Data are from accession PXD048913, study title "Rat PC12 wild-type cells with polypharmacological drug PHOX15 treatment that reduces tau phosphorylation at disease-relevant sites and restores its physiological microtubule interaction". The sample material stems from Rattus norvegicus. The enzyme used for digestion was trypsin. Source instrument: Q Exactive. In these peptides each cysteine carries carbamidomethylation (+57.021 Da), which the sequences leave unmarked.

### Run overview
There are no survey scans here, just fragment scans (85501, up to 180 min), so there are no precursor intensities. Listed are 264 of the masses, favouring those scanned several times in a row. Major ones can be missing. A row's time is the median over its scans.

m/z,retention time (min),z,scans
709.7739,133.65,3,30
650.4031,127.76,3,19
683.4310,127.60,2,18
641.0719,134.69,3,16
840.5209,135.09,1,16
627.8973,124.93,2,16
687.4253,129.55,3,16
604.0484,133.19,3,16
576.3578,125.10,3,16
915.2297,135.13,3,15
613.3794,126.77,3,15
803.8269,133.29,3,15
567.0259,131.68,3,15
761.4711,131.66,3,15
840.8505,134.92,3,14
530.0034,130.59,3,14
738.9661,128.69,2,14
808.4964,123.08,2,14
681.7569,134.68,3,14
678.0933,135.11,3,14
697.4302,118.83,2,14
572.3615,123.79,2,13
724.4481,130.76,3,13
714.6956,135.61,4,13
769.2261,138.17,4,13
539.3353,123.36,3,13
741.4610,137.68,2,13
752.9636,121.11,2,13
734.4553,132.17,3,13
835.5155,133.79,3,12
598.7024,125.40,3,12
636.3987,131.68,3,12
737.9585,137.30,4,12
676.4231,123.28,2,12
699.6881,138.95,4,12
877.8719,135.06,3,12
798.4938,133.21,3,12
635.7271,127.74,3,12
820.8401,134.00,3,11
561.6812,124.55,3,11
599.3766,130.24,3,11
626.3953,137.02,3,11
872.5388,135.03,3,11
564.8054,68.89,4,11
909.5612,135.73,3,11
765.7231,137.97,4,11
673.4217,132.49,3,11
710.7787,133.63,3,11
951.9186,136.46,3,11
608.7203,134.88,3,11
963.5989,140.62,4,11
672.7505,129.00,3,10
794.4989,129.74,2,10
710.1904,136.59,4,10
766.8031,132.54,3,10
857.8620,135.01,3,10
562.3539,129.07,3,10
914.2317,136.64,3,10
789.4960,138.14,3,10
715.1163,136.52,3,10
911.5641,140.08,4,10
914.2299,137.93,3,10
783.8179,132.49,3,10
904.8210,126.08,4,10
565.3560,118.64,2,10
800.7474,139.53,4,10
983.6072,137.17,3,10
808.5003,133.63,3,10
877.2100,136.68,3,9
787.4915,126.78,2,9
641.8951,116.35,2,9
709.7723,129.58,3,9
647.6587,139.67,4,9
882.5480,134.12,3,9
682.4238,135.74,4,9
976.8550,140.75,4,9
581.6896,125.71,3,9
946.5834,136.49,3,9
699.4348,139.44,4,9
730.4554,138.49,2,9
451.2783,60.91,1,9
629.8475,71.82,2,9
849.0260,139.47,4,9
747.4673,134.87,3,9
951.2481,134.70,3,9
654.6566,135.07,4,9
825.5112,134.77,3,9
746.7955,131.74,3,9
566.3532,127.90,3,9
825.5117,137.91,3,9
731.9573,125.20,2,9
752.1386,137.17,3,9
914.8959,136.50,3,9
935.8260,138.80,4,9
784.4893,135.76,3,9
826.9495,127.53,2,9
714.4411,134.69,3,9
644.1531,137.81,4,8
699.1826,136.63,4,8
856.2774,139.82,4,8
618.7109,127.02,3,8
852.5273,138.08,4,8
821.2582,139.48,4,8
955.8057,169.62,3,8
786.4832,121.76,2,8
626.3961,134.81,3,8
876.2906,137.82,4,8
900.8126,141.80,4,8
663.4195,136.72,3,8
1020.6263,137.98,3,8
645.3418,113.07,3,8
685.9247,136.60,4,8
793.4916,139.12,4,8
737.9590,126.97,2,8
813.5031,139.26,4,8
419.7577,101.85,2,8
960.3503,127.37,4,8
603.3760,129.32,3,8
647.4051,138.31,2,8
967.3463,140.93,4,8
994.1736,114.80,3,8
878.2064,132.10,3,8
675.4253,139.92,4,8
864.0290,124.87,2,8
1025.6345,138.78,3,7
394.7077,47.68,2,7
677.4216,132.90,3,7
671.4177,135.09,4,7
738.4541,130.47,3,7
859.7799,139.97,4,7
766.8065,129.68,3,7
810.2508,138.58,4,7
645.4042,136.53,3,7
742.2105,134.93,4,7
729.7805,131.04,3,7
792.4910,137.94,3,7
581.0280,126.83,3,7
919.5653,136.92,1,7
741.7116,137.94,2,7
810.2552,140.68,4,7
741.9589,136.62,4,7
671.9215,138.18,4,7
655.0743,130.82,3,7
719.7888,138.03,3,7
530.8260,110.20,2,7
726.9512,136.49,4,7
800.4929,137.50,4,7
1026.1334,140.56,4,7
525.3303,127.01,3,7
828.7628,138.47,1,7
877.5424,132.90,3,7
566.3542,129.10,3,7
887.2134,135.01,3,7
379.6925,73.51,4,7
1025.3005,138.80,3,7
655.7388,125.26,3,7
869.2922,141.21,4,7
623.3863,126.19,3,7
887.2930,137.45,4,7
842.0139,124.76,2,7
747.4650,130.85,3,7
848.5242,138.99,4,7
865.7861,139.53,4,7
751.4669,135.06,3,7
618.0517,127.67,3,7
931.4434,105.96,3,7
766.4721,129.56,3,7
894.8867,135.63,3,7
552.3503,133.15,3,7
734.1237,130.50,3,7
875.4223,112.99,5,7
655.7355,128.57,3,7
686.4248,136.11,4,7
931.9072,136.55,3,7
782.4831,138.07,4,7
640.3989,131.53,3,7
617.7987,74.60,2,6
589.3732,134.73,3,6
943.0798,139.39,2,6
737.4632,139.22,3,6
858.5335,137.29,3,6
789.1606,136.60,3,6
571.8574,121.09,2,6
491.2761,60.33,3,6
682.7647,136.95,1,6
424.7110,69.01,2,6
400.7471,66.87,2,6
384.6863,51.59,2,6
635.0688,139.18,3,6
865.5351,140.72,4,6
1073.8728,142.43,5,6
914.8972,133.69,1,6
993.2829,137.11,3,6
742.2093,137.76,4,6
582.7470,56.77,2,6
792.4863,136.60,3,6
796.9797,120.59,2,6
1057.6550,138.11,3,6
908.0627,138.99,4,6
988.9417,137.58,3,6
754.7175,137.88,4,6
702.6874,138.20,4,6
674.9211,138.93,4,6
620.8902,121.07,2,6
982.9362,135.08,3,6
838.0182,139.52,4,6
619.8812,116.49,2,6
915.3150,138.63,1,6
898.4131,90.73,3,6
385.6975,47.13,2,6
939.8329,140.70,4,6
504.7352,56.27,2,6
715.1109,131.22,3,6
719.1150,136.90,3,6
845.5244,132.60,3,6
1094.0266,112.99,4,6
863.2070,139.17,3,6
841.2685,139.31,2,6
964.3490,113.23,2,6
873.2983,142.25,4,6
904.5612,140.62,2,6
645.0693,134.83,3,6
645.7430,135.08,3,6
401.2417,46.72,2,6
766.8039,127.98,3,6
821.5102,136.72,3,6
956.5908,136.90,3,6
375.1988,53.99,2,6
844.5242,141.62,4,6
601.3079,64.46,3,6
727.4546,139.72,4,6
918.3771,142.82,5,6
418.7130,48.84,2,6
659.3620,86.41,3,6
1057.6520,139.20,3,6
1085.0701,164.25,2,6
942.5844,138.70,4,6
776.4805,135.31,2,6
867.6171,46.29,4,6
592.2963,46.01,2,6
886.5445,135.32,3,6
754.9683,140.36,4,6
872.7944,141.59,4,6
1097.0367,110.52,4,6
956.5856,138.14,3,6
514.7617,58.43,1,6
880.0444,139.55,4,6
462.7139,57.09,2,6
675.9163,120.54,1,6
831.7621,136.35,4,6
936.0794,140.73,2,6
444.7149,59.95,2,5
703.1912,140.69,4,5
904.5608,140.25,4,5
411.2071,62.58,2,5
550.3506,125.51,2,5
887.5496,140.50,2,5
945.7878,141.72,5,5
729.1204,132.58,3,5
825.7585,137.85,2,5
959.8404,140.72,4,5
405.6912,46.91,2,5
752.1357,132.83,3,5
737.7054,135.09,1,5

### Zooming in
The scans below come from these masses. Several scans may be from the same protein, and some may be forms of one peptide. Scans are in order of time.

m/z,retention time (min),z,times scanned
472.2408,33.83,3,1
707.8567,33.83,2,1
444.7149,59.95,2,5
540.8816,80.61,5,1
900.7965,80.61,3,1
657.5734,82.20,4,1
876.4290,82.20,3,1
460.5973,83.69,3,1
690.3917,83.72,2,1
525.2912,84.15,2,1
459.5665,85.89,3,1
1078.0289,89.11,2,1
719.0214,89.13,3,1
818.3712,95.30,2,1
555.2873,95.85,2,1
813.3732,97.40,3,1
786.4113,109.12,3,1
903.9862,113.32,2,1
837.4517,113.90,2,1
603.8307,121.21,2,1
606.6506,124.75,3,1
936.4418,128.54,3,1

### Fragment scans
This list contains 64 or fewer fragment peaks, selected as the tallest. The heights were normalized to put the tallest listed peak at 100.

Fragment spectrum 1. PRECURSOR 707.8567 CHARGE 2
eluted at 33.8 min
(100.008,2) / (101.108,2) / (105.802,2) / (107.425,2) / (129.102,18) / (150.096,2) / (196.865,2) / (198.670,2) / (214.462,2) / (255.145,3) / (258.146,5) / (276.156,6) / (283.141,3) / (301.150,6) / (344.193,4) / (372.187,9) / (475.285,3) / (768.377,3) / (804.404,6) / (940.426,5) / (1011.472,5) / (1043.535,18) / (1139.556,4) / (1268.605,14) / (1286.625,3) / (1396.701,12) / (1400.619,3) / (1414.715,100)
Best hit: KGDAPAAEAEAKEK
Estimated confidence: very likely, 90%
Explained peaks: y2 = 276.156; y4 = 475.285; y7 = 804.404; y10 = 1043.535; y13 = 1286.625; b3 = 301.150; b4 = 372.187; b10 = 940.426; b11 = 1011.472; b12 = 1139.556; b13 = 1268.605; y1-H2O = 129.102; y2-H2O = 258.146; b3-H2O = 283.141; a1 = 101.108; a4 = 344.193; precursor = 1414.715

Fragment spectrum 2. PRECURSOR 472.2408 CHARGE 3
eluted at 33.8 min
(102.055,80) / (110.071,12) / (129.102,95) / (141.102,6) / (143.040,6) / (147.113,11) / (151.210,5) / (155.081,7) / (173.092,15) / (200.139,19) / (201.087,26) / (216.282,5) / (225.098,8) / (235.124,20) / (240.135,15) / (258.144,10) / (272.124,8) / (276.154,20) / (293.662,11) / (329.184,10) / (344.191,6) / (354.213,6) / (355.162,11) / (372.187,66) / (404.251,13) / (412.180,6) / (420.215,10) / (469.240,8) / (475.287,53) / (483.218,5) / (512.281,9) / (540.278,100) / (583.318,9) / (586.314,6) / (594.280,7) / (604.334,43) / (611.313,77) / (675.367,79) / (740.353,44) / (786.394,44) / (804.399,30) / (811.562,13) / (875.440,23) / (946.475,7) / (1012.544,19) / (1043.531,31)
The same neutral mass as scan 1, in a different charge state and at about the same time. The peaks in common include scan 1's b4, y2, y4, y7 and y10.
Best hit: KGDAPAAEAEAKEK
Estimated confidence: very likely, 90%
Explained peaks: y1 = 147.113; y2 = 276.154; y3 = 404.251; y4 = 475.287; y5 = 604.334; y6 = 675.367; y7 = 804.399; y8 = 875.440; y9 = 946.475; y10 = 1043.531; b4 = 372.187; b5 = 469.240; b5 2+ = 235.124; b6 = 540.278; b7 = 611.313; b8 = 740.353; y1-H2O = 129.102; y2-H2O = 258.144; y5-H2O = 586.314; y5-H2O 2+ = 293.662; y6-H2O 2+ = 329.184; y7-H2O = 786.394; b4-NH3 = 355.162; b7-NH3 = 594.280; a4 = 344.191; a6 = 512.281; a7 = 583.318; AE-CO internal = 173.092; AK internal = 200.139; AE internal = 201.087; APA internal = 240.135; AAE internal = 272.124; immonium E = 102.055

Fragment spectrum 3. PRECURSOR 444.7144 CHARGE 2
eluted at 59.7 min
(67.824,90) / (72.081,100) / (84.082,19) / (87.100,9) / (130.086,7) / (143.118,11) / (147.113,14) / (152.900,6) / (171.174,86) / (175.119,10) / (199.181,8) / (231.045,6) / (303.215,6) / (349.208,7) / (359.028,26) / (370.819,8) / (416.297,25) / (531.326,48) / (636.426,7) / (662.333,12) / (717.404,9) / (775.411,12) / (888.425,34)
Best hit: none found

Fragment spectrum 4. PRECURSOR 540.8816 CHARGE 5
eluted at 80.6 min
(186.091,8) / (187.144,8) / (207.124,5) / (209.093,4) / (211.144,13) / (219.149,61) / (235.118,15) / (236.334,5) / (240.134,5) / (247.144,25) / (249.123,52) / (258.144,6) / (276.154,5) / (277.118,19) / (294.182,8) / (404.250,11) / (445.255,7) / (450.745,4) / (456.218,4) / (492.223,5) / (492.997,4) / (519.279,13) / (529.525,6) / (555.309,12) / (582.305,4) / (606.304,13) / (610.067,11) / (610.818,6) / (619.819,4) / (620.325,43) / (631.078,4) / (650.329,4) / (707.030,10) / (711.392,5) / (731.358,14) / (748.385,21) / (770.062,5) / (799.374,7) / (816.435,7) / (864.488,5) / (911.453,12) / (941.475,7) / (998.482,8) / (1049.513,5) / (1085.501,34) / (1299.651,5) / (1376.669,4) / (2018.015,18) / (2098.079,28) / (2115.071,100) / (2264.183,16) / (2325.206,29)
Best hit: VFEPLPHENKPLTLSSYQTDKEK
Estimated confidence: near certain, 99%
Explained peaks: y2 = 276.154; y3 = 404.250; y4 = 519.279; y5 = 620.325; y6 = 748.385; y7 = 911.453; y7 2+ = 456.218; y8 = 998.482; y9 = 1085.501; y11 = 1299.651; y11 2+ = 650.329; y17 = 2018.015; y18 = 2115.071; y20 = 2325.206; b2 = 247.144; y2-H2O = 258.144; y6-NH3 = 731.358; y18-NH3 = 2098.079; y18-NH3 2+ = 1049.513; a2 = 219.149; PH-CO internal = 207.124; PL internal = 211.144; PH internal = 235.118; FE-CO internal = 249.123; FE internal = 277.118; PLPH internal = 445.255

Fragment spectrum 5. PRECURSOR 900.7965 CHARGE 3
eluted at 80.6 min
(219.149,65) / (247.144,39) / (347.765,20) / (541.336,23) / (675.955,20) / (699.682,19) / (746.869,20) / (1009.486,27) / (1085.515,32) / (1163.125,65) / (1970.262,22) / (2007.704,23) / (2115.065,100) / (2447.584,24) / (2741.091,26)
The same neutral mass as scan 4, in a different charge state and at about the same time. Shared peaks include scan 4's b2, y9 and y18.
Best hit: VFEPLPHENKPLTLSSYQTDKEK
Estimated confidence: toss-up, 60%
Explained peaks: y9 = 1085.515; y18 = 2115.065; y20 2+ = 1163.125; b2 = 247.144; y13-NH3 2+ = 746.869; a2 = 219.149

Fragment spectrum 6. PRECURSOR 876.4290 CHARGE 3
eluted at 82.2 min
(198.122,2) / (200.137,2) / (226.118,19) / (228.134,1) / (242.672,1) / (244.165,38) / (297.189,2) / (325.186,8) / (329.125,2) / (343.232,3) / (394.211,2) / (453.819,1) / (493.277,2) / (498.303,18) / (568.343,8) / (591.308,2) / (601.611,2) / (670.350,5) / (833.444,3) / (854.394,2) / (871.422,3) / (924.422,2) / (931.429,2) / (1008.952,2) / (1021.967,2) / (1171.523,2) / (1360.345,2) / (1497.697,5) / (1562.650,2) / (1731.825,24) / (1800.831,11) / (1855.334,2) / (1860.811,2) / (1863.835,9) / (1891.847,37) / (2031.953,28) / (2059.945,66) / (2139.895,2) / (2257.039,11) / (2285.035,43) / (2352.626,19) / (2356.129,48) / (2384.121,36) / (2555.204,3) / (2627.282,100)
Best hit: RLLDGDRGPNTGGMGAYCPAPQVPK
Estimated confidence: very likely, 90%
Explained peaks: y2 = 244.165; y3 = 343.232; y5 = 568.343; b4 = 498.303; b6 = 670.350; b17 = 1731.825; b18 = 1891.847; b20 = 2059.945; b22 = 2285.035; b23 = 2384.121; b20-NH3 2+ = 1021.967; a20 = 2031.953; a23 = 2356.129; precursor = 2627.282; PQ-CO internal = 198.122; QV-CO internal = 200.137; PQ internal = 226.118; QV internal = 228.134; PQV internal = 325.186; CPA internal = 329.125; PAPQV internal = 493.277

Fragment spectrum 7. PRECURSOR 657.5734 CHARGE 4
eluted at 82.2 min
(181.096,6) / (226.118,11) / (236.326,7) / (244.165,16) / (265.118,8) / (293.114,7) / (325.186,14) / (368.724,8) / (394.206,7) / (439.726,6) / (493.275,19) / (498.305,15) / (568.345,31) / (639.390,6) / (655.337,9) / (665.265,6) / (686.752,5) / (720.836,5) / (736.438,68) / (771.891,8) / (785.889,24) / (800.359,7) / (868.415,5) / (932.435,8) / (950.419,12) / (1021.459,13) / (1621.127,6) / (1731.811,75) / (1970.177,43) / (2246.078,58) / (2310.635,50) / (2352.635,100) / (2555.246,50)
The same neutral mass as scan 6, at another charge and at about the same time. Recurring here: that scan's b4, b17, y2 and y5.
Best hit: RLLDGDRGPNTGGMGAYCPAPQVPK
Estimated confidence: very likely, 90%
Explained peaks: y2 = 244.165; y5 = 568.345; y6 = 639.390; y7 = 736.438; y7 2+ = 368.724; b4 = 498.305; b13 2+ = 655.337; b17 = 1731.811; b20-H2O 2+ = 1021.459; PQV internal = 325.186; PAPQV internal = 493.275

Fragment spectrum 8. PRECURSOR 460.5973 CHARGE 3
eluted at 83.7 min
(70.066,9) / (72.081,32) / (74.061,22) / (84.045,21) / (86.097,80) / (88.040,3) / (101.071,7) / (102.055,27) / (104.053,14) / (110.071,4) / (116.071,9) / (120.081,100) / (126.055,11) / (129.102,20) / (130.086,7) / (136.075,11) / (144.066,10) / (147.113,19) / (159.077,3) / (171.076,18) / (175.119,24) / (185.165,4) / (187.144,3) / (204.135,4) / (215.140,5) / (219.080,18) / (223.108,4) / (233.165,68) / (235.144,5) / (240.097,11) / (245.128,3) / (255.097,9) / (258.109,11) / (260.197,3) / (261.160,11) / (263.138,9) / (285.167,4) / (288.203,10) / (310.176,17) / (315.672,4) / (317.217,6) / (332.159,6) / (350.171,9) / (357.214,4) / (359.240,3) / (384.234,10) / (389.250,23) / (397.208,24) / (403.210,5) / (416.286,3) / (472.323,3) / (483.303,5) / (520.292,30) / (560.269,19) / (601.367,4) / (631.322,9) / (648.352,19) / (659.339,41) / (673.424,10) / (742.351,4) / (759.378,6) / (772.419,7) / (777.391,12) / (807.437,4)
Best hit: RQVVAGTNFFIK
Estimated confidence: very likely, 95%
Explained peaks: y1 = 147.113; y1 2+ = 74.061; y2 = 260.197; y3 2+ = 204.135; b2 = 285.167; b3 = 384.234; b4 = 483.303; y1-H2O = 129.102; y1-NH3 = 130.086; immonium V = 72.081; immonium Q-NH3 = 84.045; immonium L/I = 86.097; immonium Q = 101.071; immonium F = 120.081

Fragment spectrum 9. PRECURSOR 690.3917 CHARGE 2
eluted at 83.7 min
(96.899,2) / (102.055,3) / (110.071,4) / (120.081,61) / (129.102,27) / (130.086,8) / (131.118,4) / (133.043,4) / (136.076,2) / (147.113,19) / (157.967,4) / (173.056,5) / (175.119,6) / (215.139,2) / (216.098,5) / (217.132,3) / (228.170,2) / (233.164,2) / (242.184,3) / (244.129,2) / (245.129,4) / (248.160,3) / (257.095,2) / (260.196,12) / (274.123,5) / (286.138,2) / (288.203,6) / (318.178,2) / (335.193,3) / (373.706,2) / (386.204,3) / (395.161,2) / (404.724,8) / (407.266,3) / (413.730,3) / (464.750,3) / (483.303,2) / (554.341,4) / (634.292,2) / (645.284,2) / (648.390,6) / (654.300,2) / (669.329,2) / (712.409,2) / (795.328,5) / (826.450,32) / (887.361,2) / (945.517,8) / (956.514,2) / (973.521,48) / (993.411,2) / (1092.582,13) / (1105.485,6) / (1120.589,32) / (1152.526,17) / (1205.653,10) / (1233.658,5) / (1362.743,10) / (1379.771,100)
Same neutral mass as scan 8, at another charge and at about the same time. The peaks in common include that scan's b4, y1 and y2.
Best hit: RQVVAGTNFFIK
Estimated confidence: near certain, 99%
Explained peaks: y1 = 147.113; y2 = 260.196; y3 = 407.266; b4 = 483.303; b5 = 554.341; b7 = 712.409; b8 = 826.450; b8 2+ = 413.730; b9 = 973.521; b10 = 1120.589; y1-H2O = 129.102; y1-NH3 = 130.086; y2-H2O = 242.184; b8-H2O 2+ = 404.724; precursor = 1379.771; TN internal = 216.098; immonium F = 120.081

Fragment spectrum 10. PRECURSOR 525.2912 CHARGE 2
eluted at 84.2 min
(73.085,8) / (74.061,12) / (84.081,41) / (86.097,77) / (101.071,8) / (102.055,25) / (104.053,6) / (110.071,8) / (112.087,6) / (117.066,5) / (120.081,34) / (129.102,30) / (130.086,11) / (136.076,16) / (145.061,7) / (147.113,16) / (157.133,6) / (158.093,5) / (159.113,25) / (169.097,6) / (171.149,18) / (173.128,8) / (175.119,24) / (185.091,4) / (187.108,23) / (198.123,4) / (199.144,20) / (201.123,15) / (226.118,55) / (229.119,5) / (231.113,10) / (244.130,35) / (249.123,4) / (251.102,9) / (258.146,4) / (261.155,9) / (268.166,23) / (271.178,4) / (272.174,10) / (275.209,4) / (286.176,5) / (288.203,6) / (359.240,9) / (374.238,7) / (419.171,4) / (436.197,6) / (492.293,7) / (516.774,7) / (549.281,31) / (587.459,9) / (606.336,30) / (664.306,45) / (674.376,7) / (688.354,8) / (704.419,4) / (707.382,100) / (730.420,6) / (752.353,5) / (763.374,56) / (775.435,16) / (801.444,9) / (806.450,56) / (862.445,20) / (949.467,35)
Best hit: GSVVTNGFLR
Estimated confidence: near certain, 99%
Explained peaks: y1 = 175.119; y2 = 288.203; y4 = 492.293; y5 = 606.336; y6 = 707.382; y7 = 806.450; b2 = 145.061; b3 = 244.130; y1-NH3 = 158.093; y2-NH3 = 271.178; b3-H2O = 226.118; a2 = 117.066; precursor-NH3 2+ = 516.774; SV-CO internal = 159.113; SV-H2O internal = 169.097; VV-CO internal = 171.149; VT-CO internal = 173.128; SV internal = 187.108; VV internal = 199.144; VT internal = 201.123; SVV-H2O internal = 268.166; SVV internal = 286.176; immonium T = 74.061; immonium L/I = 86.097; immonium R-NH3 = 112.087; immonium F = 120.081

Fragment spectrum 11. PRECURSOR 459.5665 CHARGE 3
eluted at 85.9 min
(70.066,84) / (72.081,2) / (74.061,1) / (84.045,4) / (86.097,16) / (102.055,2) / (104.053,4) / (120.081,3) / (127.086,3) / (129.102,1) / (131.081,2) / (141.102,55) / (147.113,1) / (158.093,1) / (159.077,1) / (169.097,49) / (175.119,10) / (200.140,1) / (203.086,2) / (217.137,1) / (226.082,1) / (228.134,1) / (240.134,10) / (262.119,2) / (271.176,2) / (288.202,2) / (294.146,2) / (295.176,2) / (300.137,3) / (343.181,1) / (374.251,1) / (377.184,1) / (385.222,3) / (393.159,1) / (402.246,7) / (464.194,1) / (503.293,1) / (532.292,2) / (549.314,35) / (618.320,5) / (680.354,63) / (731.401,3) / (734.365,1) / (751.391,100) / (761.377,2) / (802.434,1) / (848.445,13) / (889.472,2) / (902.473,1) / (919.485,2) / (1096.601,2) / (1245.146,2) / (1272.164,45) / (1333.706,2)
Best hit: ENLMSALDEARK
Estimated confidence: very likely, 90%
Explained peaks: y1 = 147.113; y1 2+ = 74.061; y3 = 374.251; y4 = 503.293; y5 = 618.320; y6 = 731.401; y7 = 802.434; y8 = 889.472; y1-H2O = 129.102; b2-H2O = 226.082; a1 = 102.055; immonium E-H2O = 84.045; immonium L/I = 86.097; immonium M = 104.053
Likely also present: APAMFNIR/2 at m/z 460.25, with b2 = 169.097; y1 = 175.119; b3 = 240.134; y2 = 288.202; y3 = 402.246; y4 = 549.314; y5 = 680.354; y6 = 751.391; y7 = 848.445

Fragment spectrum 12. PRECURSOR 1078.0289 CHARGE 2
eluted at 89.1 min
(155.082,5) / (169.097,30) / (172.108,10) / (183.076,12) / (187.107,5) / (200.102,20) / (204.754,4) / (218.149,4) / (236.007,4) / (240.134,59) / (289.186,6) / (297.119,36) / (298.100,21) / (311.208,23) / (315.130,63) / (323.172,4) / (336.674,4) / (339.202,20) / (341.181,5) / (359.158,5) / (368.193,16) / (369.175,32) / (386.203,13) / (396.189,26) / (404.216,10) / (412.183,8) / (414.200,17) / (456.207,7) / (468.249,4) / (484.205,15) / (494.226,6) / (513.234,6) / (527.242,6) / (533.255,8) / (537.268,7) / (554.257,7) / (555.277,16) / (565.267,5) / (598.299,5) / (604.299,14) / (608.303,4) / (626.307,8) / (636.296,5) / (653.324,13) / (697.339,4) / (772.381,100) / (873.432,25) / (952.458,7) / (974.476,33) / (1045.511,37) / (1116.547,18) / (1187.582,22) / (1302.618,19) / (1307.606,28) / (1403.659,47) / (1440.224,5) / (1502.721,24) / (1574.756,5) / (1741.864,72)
Best hit: QADVPAAVTDAAATTPAAEDAAK
Estimated confidence: near certain, 99%
Explained peaks: y2 = 218.149; y3 = 289.186; y4 = 404.216; y5 = 533.255; y6 = 604.299; y8 = 772.381; y9 = 873.432; y10 = 974.476; y11 = 1045.511; y12 = 1116.547; y13 = 1187.582; y14 = 1302.618; y15 = 1403.659; y16 = 1502.721; y19 = 1741.864; b2 = 200.102; b3 = 315.130; b4 = 414.200; b7 = 653.324; y4-H2O = 386.203; b2-NH3 = 183.076; b3-H2O = 297.119; b3-NH3 = 298.100; b4-H2O = 396.189; b5-NH3 = 494.226; b6-NH3 = 565.267; b7-NH3 = 636.296; a2 = 172.108; PA internal = 169.097; PAA internal = 240.134; VPAA internal = 339.202; TPAA internal = 341.181; TDAA internal = 359.158; PAAE internal = 369.175; PAAED internal = 484.205; PAAVTD internal = 555.277

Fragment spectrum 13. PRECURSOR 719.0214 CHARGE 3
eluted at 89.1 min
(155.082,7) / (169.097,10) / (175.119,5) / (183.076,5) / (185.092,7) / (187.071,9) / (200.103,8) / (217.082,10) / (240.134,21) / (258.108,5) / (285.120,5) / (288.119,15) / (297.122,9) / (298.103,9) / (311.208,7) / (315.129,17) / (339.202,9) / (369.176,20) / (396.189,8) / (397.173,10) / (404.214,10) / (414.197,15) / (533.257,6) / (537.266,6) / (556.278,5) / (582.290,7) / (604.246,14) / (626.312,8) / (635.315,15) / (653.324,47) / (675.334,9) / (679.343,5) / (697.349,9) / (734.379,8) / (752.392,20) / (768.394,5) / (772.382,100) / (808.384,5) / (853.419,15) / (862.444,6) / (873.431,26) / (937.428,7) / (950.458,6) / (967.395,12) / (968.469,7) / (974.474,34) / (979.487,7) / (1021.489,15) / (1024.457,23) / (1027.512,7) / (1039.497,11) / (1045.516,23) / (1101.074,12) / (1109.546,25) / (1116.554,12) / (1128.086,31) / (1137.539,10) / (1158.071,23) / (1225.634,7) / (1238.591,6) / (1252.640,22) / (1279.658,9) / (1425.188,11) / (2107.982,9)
Same neutral mass as scan 12, at another charge and at about the same time. Shared peaks include that scan's b7, y4, y5, y8, y9, y10, y11 and y12.
Best hit: QADVPAAVTDAAATTPAAEDAAK
Estimated confidence: near certain, 99%
Explained peaks: y4 = 404.214; y5 = 533.257; y7 = 675.334; y8 = 772.382; y9 = 873.431; y10 = 974.474; y11 = 1045.516; y12 = 1116.554; b2 = 200.103; b3 = 315.129; b4 = 414.197; b6 = 582.290; b7 = 653.324; b8 = 752.392; b10 = 968.469; b11 = 1039.497; y11-H2O = 1027.512; b2-NH3 = 183.076; b3-H2O = 297.122; b3-NH3 = 298.103; b4-H2O = 396.189; b4-NH3 = 397.173; b7-H2O = 635.315; b8-H2O = 734.379; b10-H2O = 950.458; b11-H2O = 1021.489; PA internal = 169.097; AD internal = 187.071; TD internal = 217.082; PAA internal = 240.134; DAA internal = 258.108; TDA internal = 288.119; VPAA internal = 339.202; PAAE internal = 369.176

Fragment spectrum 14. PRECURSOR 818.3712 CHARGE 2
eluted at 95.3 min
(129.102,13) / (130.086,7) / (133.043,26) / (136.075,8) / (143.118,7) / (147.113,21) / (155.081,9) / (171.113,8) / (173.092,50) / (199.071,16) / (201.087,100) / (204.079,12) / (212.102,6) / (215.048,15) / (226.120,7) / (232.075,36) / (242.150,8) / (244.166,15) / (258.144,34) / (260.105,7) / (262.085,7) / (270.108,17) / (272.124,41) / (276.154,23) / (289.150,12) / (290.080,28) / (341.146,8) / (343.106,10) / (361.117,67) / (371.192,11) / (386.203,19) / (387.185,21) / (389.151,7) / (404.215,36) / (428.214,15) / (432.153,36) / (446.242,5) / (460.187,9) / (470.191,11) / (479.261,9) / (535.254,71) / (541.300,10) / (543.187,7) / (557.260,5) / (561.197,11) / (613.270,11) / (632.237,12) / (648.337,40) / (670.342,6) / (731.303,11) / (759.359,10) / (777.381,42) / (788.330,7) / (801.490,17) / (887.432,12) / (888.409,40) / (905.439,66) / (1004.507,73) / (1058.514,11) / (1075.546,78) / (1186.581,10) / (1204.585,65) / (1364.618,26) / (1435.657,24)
Best hit: AEACEAVQEIMQEK
Estimated confidence: near certain, 99%
Explained peaks: y1 = 147.113; y2 = 276.154; y3 = 404.215; y4 = 535.254; y5 = 648.337; y6 = 777.381; y7 = 905.439; y8 = 1004.507; y9 = 1075.546; y10 = 1204.585; y11 = 1364.618; y12 = 1435.657; b2 = 201.087; b3 = 272.124; b4 = 432.153; b5 = 561.197; b6 = 632.237; b7 = 731.303; y1-H2O = 129.102; y1-NH3 = 130.086; y2-H2O = 258.144; y3-H2O = 386.203; y3-NH3 = 387.185; y7-H2O = 887.432; y7-NH3 = 888.409; y9-NH3 = 1058.514; y10-H2O = 1186.581; b5-H2O = 543.187; a2 = 173.092; AV-CO internal = 143.118; AV internal = 171.113; AC-CO internal = 204.079; AC internal = 232.075; MQ internal = 260.105; CE-CO internal = 262.085; CE internal = 290.080; EAC-H2O internal = 343.106; EAC internal = 361.117; QEI internal = 371.192; MQE internal = 389.151; EAVQ internal = 428.214; CEAV internal = 460.187; immonium C(cam) = 133.043

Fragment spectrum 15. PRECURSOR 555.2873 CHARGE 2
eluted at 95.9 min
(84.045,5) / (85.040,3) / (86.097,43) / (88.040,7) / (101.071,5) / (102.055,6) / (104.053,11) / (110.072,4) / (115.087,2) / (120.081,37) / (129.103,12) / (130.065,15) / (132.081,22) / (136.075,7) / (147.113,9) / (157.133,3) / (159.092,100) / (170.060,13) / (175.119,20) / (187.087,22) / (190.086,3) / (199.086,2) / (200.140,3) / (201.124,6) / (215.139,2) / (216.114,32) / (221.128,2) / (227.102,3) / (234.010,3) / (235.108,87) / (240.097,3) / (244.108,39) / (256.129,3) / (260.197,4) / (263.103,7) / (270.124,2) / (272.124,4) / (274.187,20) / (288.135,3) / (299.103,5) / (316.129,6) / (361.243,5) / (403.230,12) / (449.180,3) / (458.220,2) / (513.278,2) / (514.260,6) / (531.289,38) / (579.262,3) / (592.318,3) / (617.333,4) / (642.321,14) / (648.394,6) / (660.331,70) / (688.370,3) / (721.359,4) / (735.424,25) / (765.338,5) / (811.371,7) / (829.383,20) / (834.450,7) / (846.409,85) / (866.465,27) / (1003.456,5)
Best hit: GWMSSSLTLK
Estimated confidence: near certain, 98%
Explained peaks: y1 = 147.113; y2 = 260.197; y3 = 361.243; y6 = 648.394; y7 = 735.424; y8 = 866.465; b2 = 244.108; y1-H2O = 129.103; a2 = 216.114; immonium L/I = 86.097; immonium M = 104.053; immonium W = 159.092
Likely also present: DFWEQEVR/2 at m/z 554.76, with y1 = 175.119; b2 = 263.103; y2 = 274.187; y3 = 403.230; b3 = 449.180; y4 = 531.289; y5 = 660.331; y6 = 846.409

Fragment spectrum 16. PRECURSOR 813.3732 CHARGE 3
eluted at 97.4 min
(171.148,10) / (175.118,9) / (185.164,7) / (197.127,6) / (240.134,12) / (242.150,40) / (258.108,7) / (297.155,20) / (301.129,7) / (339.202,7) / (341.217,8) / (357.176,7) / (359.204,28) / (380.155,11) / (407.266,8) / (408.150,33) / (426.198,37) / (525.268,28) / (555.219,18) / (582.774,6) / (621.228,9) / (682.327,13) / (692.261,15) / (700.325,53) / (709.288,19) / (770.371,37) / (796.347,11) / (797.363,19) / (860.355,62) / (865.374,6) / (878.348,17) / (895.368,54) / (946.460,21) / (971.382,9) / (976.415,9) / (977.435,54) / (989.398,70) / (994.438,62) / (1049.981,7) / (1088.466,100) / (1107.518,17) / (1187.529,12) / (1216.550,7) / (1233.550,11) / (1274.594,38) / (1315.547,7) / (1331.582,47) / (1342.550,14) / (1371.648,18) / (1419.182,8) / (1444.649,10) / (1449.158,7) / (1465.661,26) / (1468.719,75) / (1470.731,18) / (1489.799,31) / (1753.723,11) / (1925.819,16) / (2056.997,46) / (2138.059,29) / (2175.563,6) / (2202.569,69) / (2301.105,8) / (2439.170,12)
Best hit: QHQEDAWVIGSVVECPEDSPR
Estimated confidence: near certain, 99%
Explained peaks: y1 = 175.118; y3 = 359.204; y6 = 700.325; y7 = 860.355; y8 = 989.398; y9 = 1088.466; y10 = 1187.529; y12 = 1331.582; b6 = 709.288; b7 = 895.368; b8 = 994.438; b9 = 1107.518; b10 2+ = 582.774; y8-H2O = 971.382; b5-NH3 = 621.228; b6-NH3 = 692.261; b7-NH3 = 878.348; QE internal = 258.108

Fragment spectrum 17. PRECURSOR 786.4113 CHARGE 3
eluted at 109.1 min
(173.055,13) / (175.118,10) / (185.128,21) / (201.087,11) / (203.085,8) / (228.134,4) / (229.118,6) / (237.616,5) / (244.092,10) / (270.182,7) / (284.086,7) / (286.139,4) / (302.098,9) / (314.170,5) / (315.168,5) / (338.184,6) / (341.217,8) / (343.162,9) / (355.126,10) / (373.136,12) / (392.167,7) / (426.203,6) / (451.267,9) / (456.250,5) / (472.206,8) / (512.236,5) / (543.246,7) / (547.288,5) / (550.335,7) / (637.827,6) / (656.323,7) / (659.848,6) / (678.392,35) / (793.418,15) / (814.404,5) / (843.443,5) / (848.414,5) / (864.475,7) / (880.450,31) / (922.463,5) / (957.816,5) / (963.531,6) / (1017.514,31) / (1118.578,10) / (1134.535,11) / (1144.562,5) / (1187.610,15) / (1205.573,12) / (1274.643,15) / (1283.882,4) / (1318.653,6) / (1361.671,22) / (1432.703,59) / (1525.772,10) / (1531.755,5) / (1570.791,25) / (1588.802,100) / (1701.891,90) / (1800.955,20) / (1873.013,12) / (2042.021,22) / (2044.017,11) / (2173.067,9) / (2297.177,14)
Best hit: IAEGDAVIGVASSGLHSN(+0.98)GFSLVR
Estimated confidence: near certain, 99%
Explained peaks: y1 = 175.118; y6 = 678.392; y7 = 793.418; y8 = 880.450; y9 = 1017.514; y11 = 1187.610; y12 = 1274.643; y12 2+ = 637.827; y13 = 1361.671; y14 = 1432.703; y16 = 1588.802; y17 = 1701.891; y18 = 1800.955; y22 = 2173.067; b2 = 185.128; b3 = 314.170; b7 = 656.323; y16-H2O = 1570.791; GD internal = 173.055; AE internal = 201.087; GVA internal = 228.134; GDA internal = 244.092; VIG internal = 270.182; EGD-H2O internal = 284.086; DAV internal = 286.139; EGD internal = 302.098; GVAS internal = 315.168; LHS internal = 338.184; AVIG internal = 341.217; GDAV internal = 343.162; AEGD internal = 373.136

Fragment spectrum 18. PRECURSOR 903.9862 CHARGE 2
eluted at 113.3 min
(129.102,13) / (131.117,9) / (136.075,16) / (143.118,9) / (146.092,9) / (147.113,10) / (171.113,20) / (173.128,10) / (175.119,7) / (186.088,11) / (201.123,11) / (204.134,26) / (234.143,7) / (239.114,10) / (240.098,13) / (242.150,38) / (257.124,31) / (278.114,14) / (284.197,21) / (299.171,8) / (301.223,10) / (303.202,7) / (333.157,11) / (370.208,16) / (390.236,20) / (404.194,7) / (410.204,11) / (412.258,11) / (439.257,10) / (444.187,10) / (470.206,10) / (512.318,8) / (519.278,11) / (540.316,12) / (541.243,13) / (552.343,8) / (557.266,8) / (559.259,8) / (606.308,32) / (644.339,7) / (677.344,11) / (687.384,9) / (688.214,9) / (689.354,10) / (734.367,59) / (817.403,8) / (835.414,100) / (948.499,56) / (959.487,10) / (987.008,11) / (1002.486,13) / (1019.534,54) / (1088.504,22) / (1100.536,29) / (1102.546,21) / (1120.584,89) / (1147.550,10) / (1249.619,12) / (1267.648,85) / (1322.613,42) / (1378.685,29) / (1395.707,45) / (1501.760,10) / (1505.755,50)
Best hit: GLIQQFTAITGASESVGK
Estimated confidence: near certain, 99%
Explained peaks: y1 = 147.113; y2 = 204.134; y3 = 303.202; y4 = 390.236; y5 = 519.278; y6 = 606.308; y7 = 677.344; y8 = 734.367; y9 = 835.414; y10 = 948.499; y11 = 1019.534; y12 = 1120.584; y13 = 1267.648; y14 = 1395.707; b2 = 171.113; b3 = 284.197; b4 = 412.258; b5 = 540.316; b6 = 687.384; y1-H2O = 129.102; y9-H2O = 817.403; y14-NH3 = 1378.685; y14-H2O 2+ = 689.354; y15-H2O = 1505.755; a2 = 143.118; a5 = 512.318; IQ internal = 242.150; QQ internal = 257.124; IQQ internal = 370.208; QQF internal = 404.194

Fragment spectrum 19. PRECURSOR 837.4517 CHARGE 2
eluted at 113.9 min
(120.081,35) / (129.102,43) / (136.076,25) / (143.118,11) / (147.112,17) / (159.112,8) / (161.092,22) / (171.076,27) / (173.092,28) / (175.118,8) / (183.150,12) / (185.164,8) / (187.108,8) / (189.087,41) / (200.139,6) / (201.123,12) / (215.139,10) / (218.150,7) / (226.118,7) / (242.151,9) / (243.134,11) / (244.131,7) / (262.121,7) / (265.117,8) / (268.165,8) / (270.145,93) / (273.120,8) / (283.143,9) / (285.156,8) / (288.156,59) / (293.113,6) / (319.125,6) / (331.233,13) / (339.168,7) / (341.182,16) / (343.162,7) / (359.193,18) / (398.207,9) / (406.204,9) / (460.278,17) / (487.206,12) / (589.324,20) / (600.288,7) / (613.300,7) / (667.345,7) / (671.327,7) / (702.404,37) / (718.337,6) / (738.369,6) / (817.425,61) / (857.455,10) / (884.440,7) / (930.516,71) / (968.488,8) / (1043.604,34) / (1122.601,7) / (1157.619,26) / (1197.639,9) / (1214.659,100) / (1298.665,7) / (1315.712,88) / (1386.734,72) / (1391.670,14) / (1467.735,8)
Best hit: TSVATGNLLDLEELAK
Estimated confidence: near certain, 99%
Explained peaks: y1 = 147.112; y2 = 218.150; y3 = 331.233; y4 = 460.278; y5 = 589.324; y6 = 702.404; y7 = 817.425; y8 = 930.516; y9 = 1043.604; y11 = 1214.659; y12 = 1315.712; y13 = 1386.734; b2 = 189.087; b3 = 288.156; b4 = 359.193; y1-H2O = 129.102; y2-H2O = 200.139; y2-NH3 = 201.123; y11-NH3 = 1197.639; y12-NH3 = 1298.665; b2-H2O = 171.076; b3-H2O = 270.145; b4-H2O = 341.182; b7-H2O = 613.300; a2 = 161.092; SV-CO internal = 159.112; AT internal = 173.092; SV internal = 187.108; LE-CO internal = 215.139; LE internal = 243.134; TGN internal = 273.120; GNL internal = 285.156; DLEE internal = 487.206

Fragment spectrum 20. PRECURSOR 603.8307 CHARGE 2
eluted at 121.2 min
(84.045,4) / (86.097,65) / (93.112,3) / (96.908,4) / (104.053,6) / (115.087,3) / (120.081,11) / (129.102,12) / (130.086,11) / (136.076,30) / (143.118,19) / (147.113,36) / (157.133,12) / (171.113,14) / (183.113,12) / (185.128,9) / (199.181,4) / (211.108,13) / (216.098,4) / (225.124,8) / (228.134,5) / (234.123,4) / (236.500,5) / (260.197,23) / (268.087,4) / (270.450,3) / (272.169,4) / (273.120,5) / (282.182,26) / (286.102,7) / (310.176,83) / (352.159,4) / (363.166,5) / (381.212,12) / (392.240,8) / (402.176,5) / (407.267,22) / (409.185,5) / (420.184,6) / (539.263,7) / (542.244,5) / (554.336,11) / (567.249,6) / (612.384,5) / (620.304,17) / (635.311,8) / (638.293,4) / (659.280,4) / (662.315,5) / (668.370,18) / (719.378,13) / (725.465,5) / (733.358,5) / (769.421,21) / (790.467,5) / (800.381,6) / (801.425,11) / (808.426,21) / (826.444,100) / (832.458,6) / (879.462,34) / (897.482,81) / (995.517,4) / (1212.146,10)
Relative to scan 9, this peptide measures about 173.12 Da lighter. The peaks in common include that scan's y1, y2 and y3. Moved by the same mass: that scan's b4 to 310.176 (b3 here), b5 to 381.212 (b4 here), b9 to 800.381 (b8 here).
Best hit: (-17.03)-QVVAGTNFFIK
Estimated confidence: near certain, 99%
Explained peaks: y1 = 147.113; y2 = 260.197; y3 = 407.267; y4 = 554.336; y5 = 668.370; y6 = 769.421; y7 = 826.444; y8 = 897.482; b2 = 211.108; b3 = 310.176; b4 = 381.212; b8 = 800.381; y1-H2O = 129.102; y1-NH3 = 130.086; y7-H2O = 808.426; y8-H2O = 879.462; b7-H2O = 635.311; a1 = 84.045; a2 = 183.113; a3 = 282.182; VA-CO internal = 143.118; VA internal = 171.113; TN internal = 216.098; VAG internal = 228.134; GTN internal = 273.120; TNF internal = 363.166; NFF internal = 409.185; GTNF internal = 420.184; immonium L/I = 86.097; immonium F = 120.081

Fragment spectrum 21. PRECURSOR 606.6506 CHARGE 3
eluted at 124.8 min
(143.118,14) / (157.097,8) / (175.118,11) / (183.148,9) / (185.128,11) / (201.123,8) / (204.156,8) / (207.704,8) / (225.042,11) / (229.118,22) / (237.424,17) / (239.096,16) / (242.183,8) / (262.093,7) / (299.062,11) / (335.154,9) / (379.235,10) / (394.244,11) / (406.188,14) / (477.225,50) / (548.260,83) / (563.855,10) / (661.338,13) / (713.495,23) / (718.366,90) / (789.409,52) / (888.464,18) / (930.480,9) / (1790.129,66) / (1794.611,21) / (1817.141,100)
Best hit: LDLSTTEAVVAGIAAACR
Estimated confidence: near certain, 99%
Explained peaks: y1 = 175.118; y2 = 335.154; y3 = 406.188; y4 = 477.225; y5 = 548.260; y6 = 661.338; y7 = 718.366; y8 = 789.409; y9 = 888.464; b2 = 229.118; b9 = 930.480; a2 = 201.123; IA internal = 185.128

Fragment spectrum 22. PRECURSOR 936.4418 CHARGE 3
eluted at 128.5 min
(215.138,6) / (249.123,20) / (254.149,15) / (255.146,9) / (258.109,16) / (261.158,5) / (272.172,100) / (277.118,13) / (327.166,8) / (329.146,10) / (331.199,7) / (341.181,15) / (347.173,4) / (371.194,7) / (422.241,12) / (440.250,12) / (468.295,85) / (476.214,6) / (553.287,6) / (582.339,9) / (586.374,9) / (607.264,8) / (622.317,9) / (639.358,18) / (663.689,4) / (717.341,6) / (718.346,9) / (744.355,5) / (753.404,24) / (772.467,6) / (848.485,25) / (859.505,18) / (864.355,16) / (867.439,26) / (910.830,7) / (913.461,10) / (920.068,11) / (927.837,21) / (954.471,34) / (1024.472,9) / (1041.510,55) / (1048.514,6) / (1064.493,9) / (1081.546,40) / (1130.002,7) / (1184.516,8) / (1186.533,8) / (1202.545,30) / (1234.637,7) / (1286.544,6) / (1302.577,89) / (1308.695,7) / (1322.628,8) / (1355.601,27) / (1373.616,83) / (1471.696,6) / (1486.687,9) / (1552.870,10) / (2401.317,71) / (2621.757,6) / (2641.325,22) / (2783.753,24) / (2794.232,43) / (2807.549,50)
Best hit: GTLSVMEQFAQEIATCSSNNGNPVPR
Estimated confidence: near certain, 99%
Explained peaks: y2 = 272.172; y4 = 468.295; y5 = 582.339; y6 = 639.358; y7 = 753.404; y8 = 867.439; y9 = 954.471; y10 = 1041.510; y12 = 1302.577; y13 = 1373.616; y14 = 1486.687; b7 = 718.346; b10 = 1064.493; y2-NH3 = 255.146; y10-NH3 = 1024.472; y11-NH3 = 1184.516; y13-H2O = 1355.601; b3-H2O = 254.149; b4-H2O = 341.181; b5-H2O = 440.250; TL internal = 215.138; EQ internal = 258.109; AQE internal = 329.146; QFA internal = 347.173; QEI internal = 371.194; EQFA internal = 476.214

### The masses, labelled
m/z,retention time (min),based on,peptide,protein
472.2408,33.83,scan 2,KGDAPAAEAEAKEK,Gap43
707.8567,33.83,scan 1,KGDAPAAEAEAKEK,Gap43
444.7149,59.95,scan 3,unlabelled,-
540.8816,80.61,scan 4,VFEPLPHENKPLTLSSYQTDKEK,Cstb
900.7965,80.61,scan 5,VFEPLPHENKPLTLSSYQTDKEK (uncertain),"Cstb, if the peptide is right"
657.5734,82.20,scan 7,RLLDGDRGPNTGGMGAYCPAPQVPK,Gart
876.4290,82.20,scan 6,RLLDGDRGPNTGGMGAYCPAPQVPK,Gart
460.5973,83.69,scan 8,RQVVAGTNFFIK,Cstb
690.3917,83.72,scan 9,RQVVAGTNFFIK,Cstb
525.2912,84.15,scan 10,GSVVTNGFLR,Gart
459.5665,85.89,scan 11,ENLMSALDEARK,Gart
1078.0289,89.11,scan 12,QADVPAAVTDAAATTPAAEDAAK,Gap43
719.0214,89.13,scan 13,QADVPAAVTDAAATTPAAEDAAK,Gap43
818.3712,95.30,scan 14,AEACEAVQEIMQEK,Gart
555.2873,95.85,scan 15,GWMSSSLTLK,Bcam
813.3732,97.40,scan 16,QHQEDAWVIGSVVECPEDSPR,Gart
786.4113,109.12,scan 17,IAEGDAVIGVASSGLHSN(+0.98)GFSLVR,Gart
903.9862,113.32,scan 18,GLIQQFTAITGASESVGK,Ubxn7
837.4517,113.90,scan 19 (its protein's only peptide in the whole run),TSVATGNLLDLEELAK,Ldlrap1 (rests on one peptide)
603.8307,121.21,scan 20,(-17.03)-QVVAGTNFFIK,Cstb
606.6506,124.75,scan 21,LDLSTTEAVVAGIAAACR,Gart
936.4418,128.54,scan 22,GTLSVMEQFAQEIATCSSNNGNPVPR,Bcam

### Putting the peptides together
- Scans 1, 2, 12 and 13: 2 peptides of Neuromodulin (Gap43, P07936). These scans cover residues 56-69 and 158-180 of its 226 residues.
- Scans 4, 8, 9 and 20: 3 peptides of Cystatin-B (Cstb, P01041). These scans cover residues 45-56 and 69-91 of its 98 residues. Scan 5 may belong here too.
- Scans 6, 7, 10, 11, 14, 16, 17 and 21: 7 peptides of Trifunctional purine biosynthetic protein adenosine-3 (Gart, A6JLG8). These scans cover residues 165-178, 220-244, 394-405, 543-560, 605-628, 755-775 and 789-798 of its 1010 residues.
- Scans 15 and 22: 2 peptides of Basal cell adhesion molecule (Bcam, Q9ESS6). These scans cover residues 151-176 and 497-506 of its 624 residues.